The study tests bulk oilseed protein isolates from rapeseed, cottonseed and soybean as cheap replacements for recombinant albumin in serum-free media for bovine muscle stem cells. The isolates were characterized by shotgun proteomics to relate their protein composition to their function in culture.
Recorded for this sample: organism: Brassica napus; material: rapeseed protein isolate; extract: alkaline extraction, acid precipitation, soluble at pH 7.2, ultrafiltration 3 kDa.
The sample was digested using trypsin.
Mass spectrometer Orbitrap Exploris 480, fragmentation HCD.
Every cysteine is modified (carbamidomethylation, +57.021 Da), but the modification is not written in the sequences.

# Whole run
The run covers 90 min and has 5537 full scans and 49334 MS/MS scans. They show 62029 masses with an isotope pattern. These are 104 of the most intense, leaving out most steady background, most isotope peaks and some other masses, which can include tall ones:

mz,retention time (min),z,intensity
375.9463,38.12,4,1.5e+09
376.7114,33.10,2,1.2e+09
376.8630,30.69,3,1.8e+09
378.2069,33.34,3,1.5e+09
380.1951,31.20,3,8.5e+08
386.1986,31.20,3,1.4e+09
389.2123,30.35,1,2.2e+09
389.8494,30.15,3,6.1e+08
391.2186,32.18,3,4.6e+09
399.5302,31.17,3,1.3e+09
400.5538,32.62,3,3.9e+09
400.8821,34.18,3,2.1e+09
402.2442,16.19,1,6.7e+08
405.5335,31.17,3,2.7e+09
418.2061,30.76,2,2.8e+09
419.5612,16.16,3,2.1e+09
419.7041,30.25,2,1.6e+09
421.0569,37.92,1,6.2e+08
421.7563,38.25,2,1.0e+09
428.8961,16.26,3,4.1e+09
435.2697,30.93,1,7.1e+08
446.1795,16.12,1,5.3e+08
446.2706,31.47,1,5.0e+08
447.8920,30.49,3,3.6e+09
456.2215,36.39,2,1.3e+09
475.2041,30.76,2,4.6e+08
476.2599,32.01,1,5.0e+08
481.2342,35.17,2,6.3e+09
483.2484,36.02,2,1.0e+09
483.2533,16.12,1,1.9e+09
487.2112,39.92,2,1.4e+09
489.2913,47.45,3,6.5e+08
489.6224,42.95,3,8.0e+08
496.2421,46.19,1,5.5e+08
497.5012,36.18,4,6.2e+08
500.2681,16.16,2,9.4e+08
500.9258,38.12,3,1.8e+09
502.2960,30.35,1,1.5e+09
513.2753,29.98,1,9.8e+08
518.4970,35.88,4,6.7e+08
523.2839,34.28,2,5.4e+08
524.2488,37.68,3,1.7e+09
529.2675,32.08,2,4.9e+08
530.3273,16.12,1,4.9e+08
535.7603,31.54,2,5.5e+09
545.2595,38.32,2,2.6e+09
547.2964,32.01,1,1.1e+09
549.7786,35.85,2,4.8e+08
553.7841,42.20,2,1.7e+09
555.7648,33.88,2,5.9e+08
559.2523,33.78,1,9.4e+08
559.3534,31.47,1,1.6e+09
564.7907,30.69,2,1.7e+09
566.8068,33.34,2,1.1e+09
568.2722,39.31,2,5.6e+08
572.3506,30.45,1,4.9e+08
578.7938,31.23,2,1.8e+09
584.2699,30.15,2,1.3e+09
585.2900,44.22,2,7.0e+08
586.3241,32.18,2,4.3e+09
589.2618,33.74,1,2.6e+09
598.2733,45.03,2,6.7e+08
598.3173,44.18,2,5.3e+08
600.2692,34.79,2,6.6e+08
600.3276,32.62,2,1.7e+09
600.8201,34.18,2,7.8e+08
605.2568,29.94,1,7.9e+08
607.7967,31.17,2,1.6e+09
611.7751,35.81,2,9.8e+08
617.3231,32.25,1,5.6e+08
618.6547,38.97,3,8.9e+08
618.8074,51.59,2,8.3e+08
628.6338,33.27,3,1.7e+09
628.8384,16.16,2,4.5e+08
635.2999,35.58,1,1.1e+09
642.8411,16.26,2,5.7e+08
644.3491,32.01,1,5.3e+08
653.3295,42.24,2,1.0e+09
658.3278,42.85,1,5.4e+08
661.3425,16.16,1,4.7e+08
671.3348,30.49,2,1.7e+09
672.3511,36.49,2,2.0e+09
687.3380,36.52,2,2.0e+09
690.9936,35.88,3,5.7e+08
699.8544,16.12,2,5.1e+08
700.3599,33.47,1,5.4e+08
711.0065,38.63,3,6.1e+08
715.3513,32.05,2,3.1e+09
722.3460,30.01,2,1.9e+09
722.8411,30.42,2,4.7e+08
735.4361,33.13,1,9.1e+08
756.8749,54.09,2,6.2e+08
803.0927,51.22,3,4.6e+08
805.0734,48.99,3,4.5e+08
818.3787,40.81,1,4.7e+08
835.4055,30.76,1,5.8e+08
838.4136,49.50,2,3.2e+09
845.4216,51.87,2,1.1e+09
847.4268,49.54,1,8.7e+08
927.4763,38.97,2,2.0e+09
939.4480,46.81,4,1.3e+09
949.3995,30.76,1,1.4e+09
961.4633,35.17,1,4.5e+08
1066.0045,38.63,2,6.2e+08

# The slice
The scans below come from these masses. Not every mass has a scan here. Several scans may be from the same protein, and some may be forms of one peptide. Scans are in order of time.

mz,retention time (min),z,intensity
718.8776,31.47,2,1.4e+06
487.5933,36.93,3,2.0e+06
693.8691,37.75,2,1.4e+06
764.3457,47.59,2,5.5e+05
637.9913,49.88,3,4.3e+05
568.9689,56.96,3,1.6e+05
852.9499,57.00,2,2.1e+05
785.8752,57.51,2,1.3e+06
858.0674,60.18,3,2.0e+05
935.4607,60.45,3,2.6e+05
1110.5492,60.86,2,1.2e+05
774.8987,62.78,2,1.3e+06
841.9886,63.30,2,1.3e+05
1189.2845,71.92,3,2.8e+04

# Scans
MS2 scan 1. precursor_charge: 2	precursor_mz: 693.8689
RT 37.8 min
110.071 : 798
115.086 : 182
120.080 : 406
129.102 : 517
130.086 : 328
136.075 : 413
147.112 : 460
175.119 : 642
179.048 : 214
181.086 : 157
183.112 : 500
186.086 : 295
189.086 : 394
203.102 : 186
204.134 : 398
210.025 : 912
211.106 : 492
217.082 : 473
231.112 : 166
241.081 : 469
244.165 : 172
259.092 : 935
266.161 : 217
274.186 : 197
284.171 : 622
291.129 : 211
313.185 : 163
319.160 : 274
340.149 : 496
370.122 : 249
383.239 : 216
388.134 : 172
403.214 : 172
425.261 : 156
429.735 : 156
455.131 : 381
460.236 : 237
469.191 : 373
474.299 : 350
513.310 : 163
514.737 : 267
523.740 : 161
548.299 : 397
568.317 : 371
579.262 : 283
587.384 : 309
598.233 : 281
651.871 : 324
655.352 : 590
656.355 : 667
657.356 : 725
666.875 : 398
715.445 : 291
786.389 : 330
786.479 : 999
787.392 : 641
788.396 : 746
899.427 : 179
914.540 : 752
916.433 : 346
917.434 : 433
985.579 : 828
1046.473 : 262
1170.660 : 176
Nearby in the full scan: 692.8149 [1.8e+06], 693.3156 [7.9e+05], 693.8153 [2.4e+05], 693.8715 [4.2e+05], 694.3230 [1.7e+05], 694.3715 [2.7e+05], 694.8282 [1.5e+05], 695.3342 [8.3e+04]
Ion assignments:
y(1) +R: 175.119
y(2) +V: 274.186
y(4) +TV: 474.299
y(5) +L: 587.384
y(6) +Q: 715.445
y(7) +A: 786.479
y(8) +Q: 914.540
y(9) +A: 985.579
y(11) +GQ: 1170.660
b(2) +SE: 217.082
a(2): 189.086
int AQL: 313.185
Candidate: SEGQAQAQLTVVR - 0.99
From: Alpha-mannosidase (HID58_076743, A0ABQ7YNG0)

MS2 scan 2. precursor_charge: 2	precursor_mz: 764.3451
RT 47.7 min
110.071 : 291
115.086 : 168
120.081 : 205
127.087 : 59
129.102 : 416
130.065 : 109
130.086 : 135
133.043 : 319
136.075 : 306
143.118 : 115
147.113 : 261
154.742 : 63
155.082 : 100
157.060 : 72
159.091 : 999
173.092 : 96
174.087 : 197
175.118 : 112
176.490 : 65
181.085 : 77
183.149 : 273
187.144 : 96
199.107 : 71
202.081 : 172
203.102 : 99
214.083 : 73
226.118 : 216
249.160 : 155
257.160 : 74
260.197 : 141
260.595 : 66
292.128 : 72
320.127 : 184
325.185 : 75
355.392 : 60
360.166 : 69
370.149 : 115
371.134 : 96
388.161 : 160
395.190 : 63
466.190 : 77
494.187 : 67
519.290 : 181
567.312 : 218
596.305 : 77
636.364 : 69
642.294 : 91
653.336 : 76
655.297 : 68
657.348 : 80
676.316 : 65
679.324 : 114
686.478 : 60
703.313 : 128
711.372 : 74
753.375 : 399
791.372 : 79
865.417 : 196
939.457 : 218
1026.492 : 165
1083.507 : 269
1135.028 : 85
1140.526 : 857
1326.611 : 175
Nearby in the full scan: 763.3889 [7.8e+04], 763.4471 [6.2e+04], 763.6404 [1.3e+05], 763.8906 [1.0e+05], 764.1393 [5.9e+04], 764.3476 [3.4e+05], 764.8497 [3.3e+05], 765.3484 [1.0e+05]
Ion assignments:
y(1) +K: 147.113
y(2) +I: 260.197
y(5) +SGY: 567.312
y(7) +GE: 753.375
y(8) +W: 939.457
y(9) +S: 1026.492
y(10) +G: 1083.507
y(11) +G: 1140.526
y(12) +W: 1326.611
b(2) +NS: 202.081
b(3) +W: 388.161
y(1)-H2O: 129.102
y(1)-NH3: 130.086
y(6)-NH3: 679.324
y(12)-NH3 2+: 655.297
b(3)-H2O: 370.149
b(3)-NH3: 371.134
a(2): 174.087
a(3): 360.166
imm. Y: 136.075
imm. W: 159.091
Candidate: NSWGGSWGESGYIK - 0.99
From: Cysteine protease (HID58_048433, A0ABQ8B236)

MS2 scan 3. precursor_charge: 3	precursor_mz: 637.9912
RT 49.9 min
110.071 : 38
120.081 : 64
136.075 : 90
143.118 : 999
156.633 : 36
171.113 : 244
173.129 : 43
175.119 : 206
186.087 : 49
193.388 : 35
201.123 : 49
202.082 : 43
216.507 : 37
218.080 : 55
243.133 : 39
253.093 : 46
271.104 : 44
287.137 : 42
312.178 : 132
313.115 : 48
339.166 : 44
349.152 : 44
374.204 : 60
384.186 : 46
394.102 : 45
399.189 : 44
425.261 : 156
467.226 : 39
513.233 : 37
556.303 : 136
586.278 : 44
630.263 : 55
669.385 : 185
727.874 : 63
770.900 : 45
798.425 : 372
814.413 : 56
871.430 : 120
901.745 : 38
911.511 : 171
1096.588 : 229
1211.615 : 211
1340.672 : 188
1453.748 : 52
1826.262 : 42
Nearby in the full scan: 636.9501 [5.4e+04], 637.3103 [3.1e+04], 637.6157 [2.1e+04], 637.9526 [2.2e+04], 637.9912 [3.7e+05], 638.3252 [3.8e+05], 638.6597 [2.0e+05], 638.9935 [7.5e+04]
Ion assignments:
y(1) +R: 175.119
y(2) +H: 312.178
y(3) +L: 425.261
y(4) +M: 556.303
y(5) +L: 669.385
y(6) +E: 798.425
y(7) +I: 911.511
y(9) +GQ: 1096.588
y(10) +D: 1211.615
y(11) +E: 1340.672
y(12) +L: 1453.748
y(13) 2+ +S: 770.900
y(14) 2+ +S: 814.413
y(16) 2+ +GG: 871.430
b(2) +AV: 171.113
a(2): 143.118
int SL-CO: 173.129
int GQ: 186.087
int SL: 201.123
int GGS: 202.082
int LE: 243.133
imm. H: 110.071
Candidate: AVGGSSLEDGQIELMLHR - 0.99
From: Alpha-mannosidase (HID58_076743, A0ABQ7YNG0)

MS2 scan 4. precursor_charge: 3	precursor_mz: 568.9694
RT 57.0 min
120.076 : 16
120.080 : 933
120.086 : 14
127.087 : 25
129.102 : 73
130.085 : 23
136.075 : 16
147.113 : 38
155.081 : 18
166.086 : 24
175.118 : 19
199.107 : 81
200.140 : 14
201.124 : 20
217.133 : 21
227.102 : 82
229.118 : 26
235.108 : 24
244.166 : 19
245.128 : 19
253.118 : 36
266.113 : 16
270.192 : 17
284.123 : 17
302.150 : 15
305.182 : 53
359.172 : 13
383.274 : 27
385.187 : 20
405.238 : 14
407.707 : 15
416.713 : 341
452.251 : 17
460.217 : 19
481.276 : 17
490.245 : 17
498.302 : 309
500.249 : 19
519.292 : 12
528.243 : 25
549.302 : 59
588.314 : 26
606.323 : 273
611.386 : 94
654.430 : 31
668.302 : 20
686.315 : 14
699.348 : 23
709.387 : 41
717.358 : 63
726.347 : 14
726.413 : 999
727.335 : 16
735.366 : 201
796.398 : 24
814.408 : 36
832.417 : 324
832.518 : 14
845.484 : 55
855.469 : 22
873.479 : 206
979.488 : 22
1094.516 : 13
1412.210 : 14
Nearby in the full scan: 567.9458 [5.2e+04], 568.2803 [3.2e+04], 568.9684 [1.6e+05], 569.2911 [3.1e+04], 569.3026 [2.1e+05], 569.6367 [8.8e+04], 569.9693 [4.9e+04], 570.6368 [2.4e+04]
Ion assignments:
y(1) +K: 147.113
y(3) +GT: 305.182
y(4) +F: 452.251
y(5) +P: 549.302
y(6) +G: 606.323
y(7) +E: 735.366
y(8) +P: 832.417
y(8) 2+: 416.713
y(9) +F: 979.488
y(9) 2+: 490.245
y(10) +D: 1094.516
b(2) +RL: 270.192
b(3) +L: 383.274
b(4) +D: 498.302
b(5) +I: 611.386
b(6) +D: 726.413
b(7) +F: 873.479
y(1)-H2O: 129.102
y(1)-NH3: 130.085
y(6)-H2O: 588.314
y(7)-H2O: 717.358
y(8)-H2O: 814.408
y(8)-H2O 2+: 407.707
b(2)-NH3 2+: 127.087
b(4)-NH3: 481.276
b(6)-NH3: 709.387
b(7)-H2O: 855.469
a(7): 845.484
int GP: 155.081
int PE-CO: 199.107
int LD-CO: 201.124
int FP-CO: 217.133
int PE: 227.102
int LD: 229.118
int FP: 245.128
int PEG-H2O: 266.113
int PEG: 284.123
int GPF: 302.150
int GPFG: 359.172
int PEGPF: 528.243
imm. F: 120.080
Candidate: RLLDIDFPEGPFGTK - 0.99
From: Uncharacterized protein (HID58_019430, A0ABQ8DCT9)

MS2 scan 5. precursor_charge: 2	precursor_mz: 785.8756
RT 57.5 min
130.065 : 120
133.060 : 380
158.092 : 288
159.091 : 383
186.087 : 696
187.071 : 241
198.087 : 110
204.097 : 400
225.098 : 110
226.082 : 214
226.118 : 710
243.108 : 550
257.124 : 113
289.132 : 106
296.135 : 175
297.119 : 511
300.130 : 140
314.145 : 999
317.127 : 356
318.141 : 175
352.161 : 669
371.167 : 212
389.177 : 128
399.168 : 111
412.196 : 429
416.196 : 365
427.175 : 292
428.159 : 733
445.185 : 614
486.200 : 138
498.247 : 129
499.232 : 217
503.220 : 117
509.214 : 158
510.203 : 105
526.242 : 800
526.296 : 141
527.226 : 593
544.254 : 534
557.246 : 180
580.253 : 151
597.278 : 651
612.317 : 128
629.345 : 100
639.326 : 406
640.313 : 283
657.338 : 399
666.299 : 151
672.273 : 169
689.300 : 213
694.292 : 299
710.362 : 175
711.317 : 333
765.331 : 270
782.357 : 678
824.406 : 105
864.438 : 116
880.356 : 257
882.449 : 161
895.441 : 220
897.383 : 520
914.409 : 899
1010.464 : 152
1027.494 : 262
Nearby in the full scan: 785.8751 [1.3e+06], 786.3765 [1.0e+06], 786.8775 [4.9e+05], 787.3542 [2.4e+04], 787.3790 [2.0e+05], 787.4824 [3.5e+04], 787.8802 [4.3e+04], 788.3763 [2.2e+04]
Ion assignments: -
Candidate: none found

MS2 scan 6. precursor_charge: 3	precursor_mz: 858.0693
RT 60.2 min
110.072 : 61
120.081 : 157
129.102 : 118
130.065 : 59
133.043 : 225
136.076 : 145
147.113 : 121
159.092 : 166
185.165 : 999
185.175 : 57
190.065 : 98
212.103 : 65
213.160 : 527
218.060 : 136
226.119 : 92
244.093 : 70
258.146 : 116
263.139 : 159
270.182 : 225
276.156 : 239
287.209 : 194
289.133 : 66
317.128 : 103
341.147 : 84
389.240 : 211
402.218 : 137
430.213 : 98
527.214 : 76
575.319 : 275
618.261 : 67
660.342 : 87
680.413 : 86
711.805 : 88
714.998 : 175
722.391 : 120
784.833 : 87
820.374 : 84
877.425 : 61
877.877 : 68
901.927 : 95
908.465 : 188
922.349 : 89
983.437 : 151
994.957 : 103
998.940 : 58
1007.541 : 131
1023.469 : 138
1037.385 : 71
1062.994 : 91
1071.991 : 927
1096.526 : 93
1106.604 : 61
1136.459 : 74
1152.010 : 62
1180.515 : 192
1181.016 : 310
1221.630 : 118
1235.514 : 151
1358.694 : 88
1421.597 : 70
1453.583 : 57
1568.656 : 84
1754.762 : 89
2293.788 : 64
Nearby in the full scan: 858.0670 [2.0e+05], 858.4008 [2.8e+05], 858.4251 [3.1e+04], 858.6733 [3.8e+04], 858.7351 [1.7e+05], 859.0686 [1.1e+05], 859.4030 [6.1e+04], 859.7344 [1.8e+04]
Ion assignments: -
Candidate: not identified

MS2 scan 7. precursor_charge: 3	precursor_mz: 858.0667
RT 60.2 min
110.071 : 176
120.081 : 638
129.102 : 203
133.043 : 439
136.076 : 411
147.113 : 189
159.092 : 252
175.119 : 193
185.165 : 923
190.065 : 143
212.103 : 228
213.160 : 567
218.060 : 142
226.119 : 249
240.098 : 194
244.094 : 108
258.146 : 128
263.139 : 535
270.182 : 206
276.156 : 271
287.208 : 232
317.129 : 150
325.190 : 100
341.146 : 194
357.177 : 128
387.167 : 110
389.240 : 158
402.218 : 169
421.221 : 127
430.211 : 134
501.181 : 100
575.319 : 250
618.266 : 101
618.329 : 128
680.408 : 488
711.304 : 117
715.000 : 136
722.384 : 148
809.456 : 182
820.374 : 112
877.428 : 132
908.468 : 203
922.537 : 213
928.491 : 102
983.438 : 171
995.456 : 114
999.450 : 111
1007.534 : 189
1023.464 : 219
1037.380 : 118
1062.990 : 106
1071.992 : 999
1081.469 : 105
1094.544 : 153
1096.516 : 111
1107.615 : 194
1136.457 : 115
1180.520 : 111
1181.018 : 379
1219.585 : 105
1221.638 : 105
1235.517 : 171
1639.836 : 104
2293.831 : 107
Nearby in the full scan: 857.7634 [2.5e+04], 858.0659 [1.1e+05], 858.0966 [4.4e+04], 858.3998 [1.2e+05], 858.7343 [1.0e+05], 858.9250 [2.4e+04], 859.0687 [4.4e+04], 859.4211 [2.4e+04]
Ion assignments: -
Candidate: unknown

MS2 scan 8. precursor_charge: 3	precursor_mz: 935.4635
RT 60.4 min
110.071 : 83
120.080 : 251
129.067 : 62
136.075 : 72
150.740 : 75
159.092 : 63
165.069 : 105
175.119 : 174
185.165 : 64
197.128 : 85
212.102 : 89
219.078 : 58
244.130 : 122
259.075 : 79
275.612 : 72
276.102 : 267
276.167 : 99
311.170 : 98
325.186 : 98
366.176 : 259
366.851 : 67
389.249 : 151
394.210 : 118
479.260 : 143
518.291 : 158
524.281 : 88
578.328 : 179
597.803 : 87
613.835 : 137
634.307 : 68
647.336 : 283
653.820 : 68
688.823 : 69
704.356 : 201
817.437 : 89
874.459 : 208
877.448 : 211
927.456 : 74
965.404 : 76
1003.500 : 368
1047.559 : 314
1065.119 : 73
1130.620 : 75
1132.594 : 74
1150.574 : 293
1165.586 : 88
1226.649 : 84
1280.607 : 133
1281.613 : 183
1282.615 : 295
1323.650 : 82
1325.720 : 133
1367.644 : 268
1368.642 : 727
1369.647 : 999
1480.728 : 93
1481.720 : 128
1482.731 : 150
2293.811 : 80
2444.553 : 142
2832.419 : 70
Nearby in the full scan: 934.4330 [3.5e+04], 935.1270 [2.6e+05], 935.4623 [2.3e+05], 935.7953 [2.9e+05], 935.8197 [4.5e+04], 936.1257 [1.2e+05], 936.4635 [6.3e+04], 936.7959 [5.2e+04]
Ion assignments: -
Candidate: unknown
Seems to contain ions of: LDHLVNNAGIM[Oxidation]QISMFENIEEITR, charge 3, m/z 935.13; its peaks: y(1) 175.119, y(2) 276.167, b(3) 366.176, y(3) 389.249, b(4) 479.260, y(4) 518.291, b(5) 578.328, y(5) 647.336, y(7) 874.459, b(8) 877.448, y(8) 1003.500, b(10) 1047.559, y(9) 1150.574, y(10) 1281.613, y(11) 1368.642

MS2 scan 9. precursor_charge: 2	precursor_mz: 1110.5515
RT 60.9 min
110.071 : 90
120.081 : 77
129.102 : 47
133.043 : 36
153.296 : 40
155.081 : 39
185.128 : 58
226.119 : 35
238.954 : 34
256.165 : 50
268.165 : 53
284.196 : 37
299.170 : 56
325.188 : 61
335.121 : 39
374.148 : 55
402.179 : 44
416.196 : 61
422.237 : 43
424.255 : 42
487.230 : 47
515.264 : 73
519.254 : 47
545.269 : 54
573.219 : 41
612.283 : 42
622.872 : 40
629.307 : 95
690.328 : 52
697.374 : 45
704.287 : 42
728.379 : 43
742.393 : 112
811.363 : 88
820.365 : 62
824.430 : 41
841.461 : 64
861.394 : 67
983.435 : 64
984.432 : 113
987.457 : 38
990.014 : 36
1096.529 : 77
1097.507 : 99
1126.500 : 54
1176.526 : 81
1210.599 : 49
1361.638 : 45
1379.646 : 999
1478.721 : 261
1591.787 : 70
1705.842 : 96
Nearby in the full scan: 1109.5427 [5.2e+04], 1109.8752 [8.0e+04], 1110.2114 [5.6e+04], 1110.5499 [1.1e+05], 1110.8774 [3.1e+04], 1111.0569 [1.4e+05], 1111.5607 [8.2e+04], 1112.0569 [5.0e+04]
Ion assignments:
y(4): 519.254
y(6) +YE: 811.363
y(9) +ESV: 1126.500
y(12) +PGV: 1379.646
y(12) 2+: 690.328
y(13) +V: 1478.721
y(14) +I: 1591.787
y(15) +N: 1705.842
b(2) +LA: 185.128
b(3) +A: 256.165
b(4) +C: 416.196
b(5) +V: 515.264
b(6) +N: 629.307
b(7) +I: 742.393
b(8) +V: 841.461
y(1)-H2O: 129.102
y(12)-H2O: 1361.638
b(6)-NH3: 612.283
b(8)-NH3: 824.430
int PG: 155.081
int CVN: 374.148
int AACV: 402.179
int NIVP: 424.255
int CVNI: 487.230
imm. C(cam): 133.043
Candidate: LAACVNIVPGVESVYEWEGK - 0.99
From: hypothetical protein (BnaCnng05330D, A0A078GTG6)

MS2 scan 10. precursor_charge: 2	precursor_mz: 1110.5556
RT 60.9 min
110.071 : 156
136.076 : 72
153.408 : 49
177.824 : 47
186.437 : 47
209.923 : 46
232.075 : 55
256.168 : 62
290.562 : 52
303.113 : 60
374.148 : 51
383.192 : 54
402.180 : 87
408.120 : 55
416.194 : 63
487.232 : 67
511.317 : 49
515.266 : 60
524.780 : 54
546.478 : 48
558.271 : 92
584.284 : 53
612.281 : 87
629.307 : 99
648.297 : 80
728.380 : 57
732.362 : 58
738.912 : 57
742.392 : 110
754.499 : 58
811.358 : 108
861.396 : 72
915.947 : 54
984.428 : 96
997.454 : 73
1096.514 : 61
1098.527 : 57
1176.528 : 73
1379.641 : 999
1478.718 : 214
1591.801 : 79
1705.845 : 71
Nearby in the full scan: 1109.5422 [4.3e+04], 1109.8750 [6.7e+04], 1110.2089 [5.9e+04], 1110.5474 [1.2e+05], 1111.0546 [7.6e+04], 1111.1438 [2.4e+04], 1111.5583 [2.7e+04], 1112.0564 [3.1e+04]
Same precursor as scan 9 and at about the same time. Shared peaks include that scan's b(5), b(6), b(7), y(6), y(12), y(13), y(14) and y(15).
Ion assignments:
y(5): 648.297
y(6) +Y: 811.358
y(8) +SV: 997.454
y(12): 1379.641
y(13) +V: 1478.718
y(14) +I: 1591.801
y(15) +N: 1705.845
b(3) +LAA: 256.168
b(4) +C: 416.194
b(5) +V: 515.266
b(6) +N: 629.307
b(7) +I: 742.392
b(6)-NH3: 612.281
int AC: 232.075
int AAC: 303.113
int CVN: 374.148
int PGVE: 383.192
int AACV: 402.180
int CVNI: 487.232
imm. Y: 136.076
Candidate: LAACVNIVPGVESVYEWEGK - 0.90
From: hypothetical protein (BnaCnng05330D, A0A078GTG6)

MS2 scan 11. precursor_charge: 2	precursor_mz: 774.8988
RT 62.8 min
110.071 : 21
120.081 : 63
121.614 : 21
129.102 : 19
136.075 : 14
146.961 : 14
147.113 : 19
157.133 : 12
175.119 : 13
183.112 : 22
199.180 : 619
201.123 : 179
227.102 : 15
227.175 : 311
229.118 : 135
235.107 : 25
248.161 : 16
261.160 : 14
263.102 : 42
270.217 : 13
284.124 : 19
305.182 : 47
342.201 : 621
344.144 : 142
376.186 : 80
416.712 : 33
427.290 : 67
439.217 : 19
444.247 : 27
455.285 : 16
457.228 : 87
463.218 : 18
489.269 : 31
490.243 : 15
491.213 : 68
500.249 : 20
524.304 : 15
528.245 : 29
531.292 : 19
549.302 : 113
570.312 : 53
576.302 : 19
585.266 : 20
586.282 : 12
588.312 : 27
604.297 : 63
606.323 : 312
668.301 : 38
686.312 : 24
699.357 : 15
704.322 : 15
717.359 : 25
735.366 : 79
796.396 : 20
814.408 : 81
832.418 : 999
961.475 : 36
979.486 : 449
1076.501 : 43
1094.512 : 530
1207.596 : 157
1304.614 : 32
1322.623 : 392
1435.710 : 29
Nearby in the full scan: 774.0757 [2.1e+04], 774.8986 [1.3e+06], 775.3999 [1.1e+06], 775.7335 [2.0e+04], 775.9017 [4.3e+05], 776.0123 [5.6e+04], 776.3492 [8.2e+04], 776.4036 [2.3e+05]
Against scan 4, this peptide measures about 156.10 Da lighter. Shared peaks include scan 4's y(5), y(6), y(7), y(8), y(8) 2+, y(9), y(9) 2+ and y(10). Moved by the same mass: that scan's b(3) to 227.175 (b(2) here), b(4) to 342.201 (b(3) here), b(5) to 455.285 (b(4) here), b(6) to 570.312 (b(5) here).
Ion assignments:
y(1) +K: 147.113
y(2) +T: 248.161
y(3) +G: 305.182
y(5) +PF: 549.302
y(6) +G: 606.323
y(7) +E: 735.366
y(8) +P: 832.418
y(8) 2+: 416.712
y(9) +F: 979.486
y(9) 2+: 490.243
y(10) +D: 1094.512
y(11) +I: 1207.596
y(11) 2+: 604.297
y(12) +D: 1322.623
y(13) +L: 1435.710
b(2) +LL: 227.175
b(3) +D: 342.201
b(4) +I: 455.285
b(5) +D: 570.312
y(1)-H2O: 129.102
y(5)-H2O: 531.292
y(6)-H2O: 588.312
y(7)-H2O: 717.359
y(8)-H2O: 814.408
y(9)-H2O: 961.475
y(10)-H2O: 1076.501
y(12)-H2O: 1304.614
a(2): 199.180
a(4): 427.290
int LD-CO: 201.123
int PE: 227.102
int LD: 229.118
int DF-CO: 235.107
int DF: 263.102
int PEG: 284.124
int DID: 344.144
int IDF: 376.186
int LDID: 457.228
int DIDF: 491.213
int PEGPF: 528.245
int PEGPFG: 585.266
imm. F: 120.081
Candidate: LLDIDFPEGPFGTK - 0.99
From: Uncharacterized protein (HID58_019430, A0ABQ8DCT9)

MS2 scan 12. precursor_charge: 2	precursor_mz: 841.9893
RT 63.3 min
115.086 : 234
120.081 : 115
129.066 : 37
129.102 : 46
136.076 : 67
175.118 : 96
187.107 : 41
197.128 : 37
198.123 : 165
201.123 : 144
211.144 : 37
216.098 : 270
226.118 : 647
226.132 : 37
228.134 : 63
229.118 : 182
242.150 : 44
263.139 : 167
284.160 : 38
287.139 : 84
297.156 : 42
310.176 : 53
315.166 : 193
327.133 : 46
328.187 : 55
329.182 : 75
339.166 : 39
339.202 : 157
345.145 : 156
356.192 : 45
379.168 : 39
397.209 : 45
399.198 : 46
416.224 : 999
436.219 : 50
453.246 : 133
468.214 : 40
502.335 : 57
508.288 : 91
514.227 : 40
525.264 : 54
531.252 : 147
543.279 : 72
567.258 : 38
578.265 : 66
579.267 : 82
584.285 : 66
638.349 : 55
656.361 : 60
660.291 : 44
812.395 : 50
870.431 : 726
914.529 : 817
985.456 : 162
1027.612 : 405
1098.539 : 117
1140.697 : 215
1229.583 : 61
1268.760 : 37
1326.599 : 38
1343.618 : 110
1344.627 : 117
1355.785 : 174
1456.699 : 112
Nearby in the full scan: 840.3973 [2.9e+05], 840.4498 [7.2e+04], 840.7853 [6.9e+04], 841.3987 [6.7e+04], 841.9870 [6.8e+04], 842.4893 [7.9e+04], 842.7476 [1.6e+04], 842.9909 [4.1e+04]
Ion assignments:
y(1) +R: 175.118
y(4) +ITL: 502.335
y(8): 914.529
y(9) +L: 1027.612
y(10) +I: 1140.697
y(11) +Q: 1268.760
y(12) +S: 1355.785
b(2) +EV: 229.118
b(3) +V: 328.187
b(5) +SQ: 543.279
b(6) +I: 656.361
b(3)-H2O: 310.176
b(4)-H2O: 397.209
b(5)-H2O: 525.264
b(6)-H2O: 638.349
a(2): 201.123
int VSQ-H2O: 297.156
int VSQ: 315.166
int SQI: 329.182
Candidate: EVVSQILPLSDITLR - 0.99
From: Alpha-mannosidase (HID58_076743, A0ABQ7YNG0)

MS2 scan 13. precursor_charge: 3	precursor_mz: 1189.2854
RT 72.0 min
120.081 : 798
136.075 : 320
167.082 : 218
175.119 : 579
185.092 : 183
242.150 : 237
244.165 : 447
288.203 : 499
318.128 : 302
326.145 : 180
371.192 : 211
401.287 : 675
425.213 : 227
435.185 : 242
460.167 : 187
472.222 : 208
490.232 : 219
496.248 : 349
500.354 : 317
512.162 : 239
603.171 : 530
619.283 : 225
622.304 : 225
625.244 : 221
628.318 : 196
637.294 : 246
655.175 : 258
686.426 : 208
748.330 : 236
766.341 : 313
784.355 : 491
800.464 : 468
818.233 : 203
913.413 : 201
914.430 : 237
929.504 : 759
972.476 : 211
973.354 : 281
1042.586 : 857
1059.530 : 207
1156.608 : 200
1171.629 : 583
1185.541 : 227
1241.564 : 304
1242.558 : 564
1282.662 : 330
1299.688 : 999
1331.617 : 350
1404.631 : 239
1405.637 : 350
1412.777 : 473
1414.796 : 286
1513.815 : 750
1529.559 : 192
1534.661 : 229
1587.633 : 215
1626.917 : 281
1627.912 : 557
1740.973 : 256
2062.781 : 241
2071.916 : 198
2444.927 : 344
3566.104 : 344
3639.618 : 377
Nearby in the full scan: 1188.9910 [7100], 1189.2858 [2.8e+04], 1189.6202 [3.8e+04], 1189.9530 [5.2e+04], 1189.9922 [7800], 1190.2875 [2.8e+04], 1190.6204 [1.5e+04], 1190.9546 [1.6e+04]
Ion assignments:
y(1) +R: 175.119
y(2) +L: 288.203
y(3) +L: 401.287
y(4) +V: 500.354
y(6) +GE: 686.426
y(7) +N: 800.464
y(8) +E: 929.504
y(9) +L: 1042.586
y(10) +E: 1171.629
y(11) +Q: 1299.688
y(12) +L: 1412.777
y(13) +T: 1513.815
y(14) +L: 1626.917
b(7): 784.355
b(12): 1331.617
y(11)-NH3: 1282.662
b(2)-H2O: 185.092
b(5)-H2O: 490.232
b(6)-H2O: 637.294
b(7)-H2O: 766.341
int LQ: 242.150
int PNN: 326.145
int LQE: 371.192
int PNNV: 425.213
int SAFE: 435.185
int PNNVA: 496.248
imm. F: 120.081
imm. Y: 136.075
Candidate: TTFSAFEPSYSLPNNVALLTLQELENGEVLLR - 0.90
From: a variant or close relative of Alpha-mannosidase (HID58_076743, A0ABQ7YNG0)

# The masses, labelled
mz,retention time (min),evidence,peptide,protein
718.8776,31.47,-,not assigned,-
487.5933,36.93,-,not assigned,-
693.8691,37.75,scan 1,SEGQAQAQLTVVR,Alpha-mannosidase (A0ABQ7YNG0)
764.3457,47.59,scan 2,NSWGGSWGESGYIK,Cysteine protease (A0ABQ8B236)
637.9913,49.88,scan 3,AVGGSSLEDGQIELMLHR,Alpha-mannosidase (A0ABQ7YNG0)
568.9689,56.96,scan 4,RLLDIDFPEGPFGTK,Uncharacterized protein (A0ABQ8DCT9)
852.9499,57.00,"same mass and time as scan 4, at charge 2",RLLDIDFPEGPFGTK,Uncharacterized protein (A0ABQ8DCT9)
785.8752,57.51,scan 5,not assigned,-
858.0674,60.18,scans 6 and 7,not assigned,-
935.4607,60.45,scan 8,not assigned,-
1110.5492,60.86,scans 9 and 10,LAACVNIVPGVESVYEWEGK,hypothetical protein (A0A078GTG6)
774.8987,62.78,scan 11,LLDIDFPEGPFGTK,Uncharacterized protein (A0ABQ8DCT9)
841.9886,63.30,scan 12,EVVSQILPLSDITLR,Alpha-mannosidase (A0ABQ7YNG0)
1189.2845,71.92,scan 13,TTFSAFEPSYSLPNNVALLTLQELENGEVLLR,a variant or close relative of Alpha-mannosidase (A0ABQ7YNG0)

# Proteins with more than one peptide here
- Scans 1, 3, 12 and 13: 4 peptides of Alpha-mannosidase (HID58_076743, A0ABQ7YNG0) or of its close relatives.
- Scans 4 and 11: 2 peptides of Uncharacterized protein (HID58_019430, A0ABQ8DCT9). These scans cover residues 665-679 of its 1153 residues.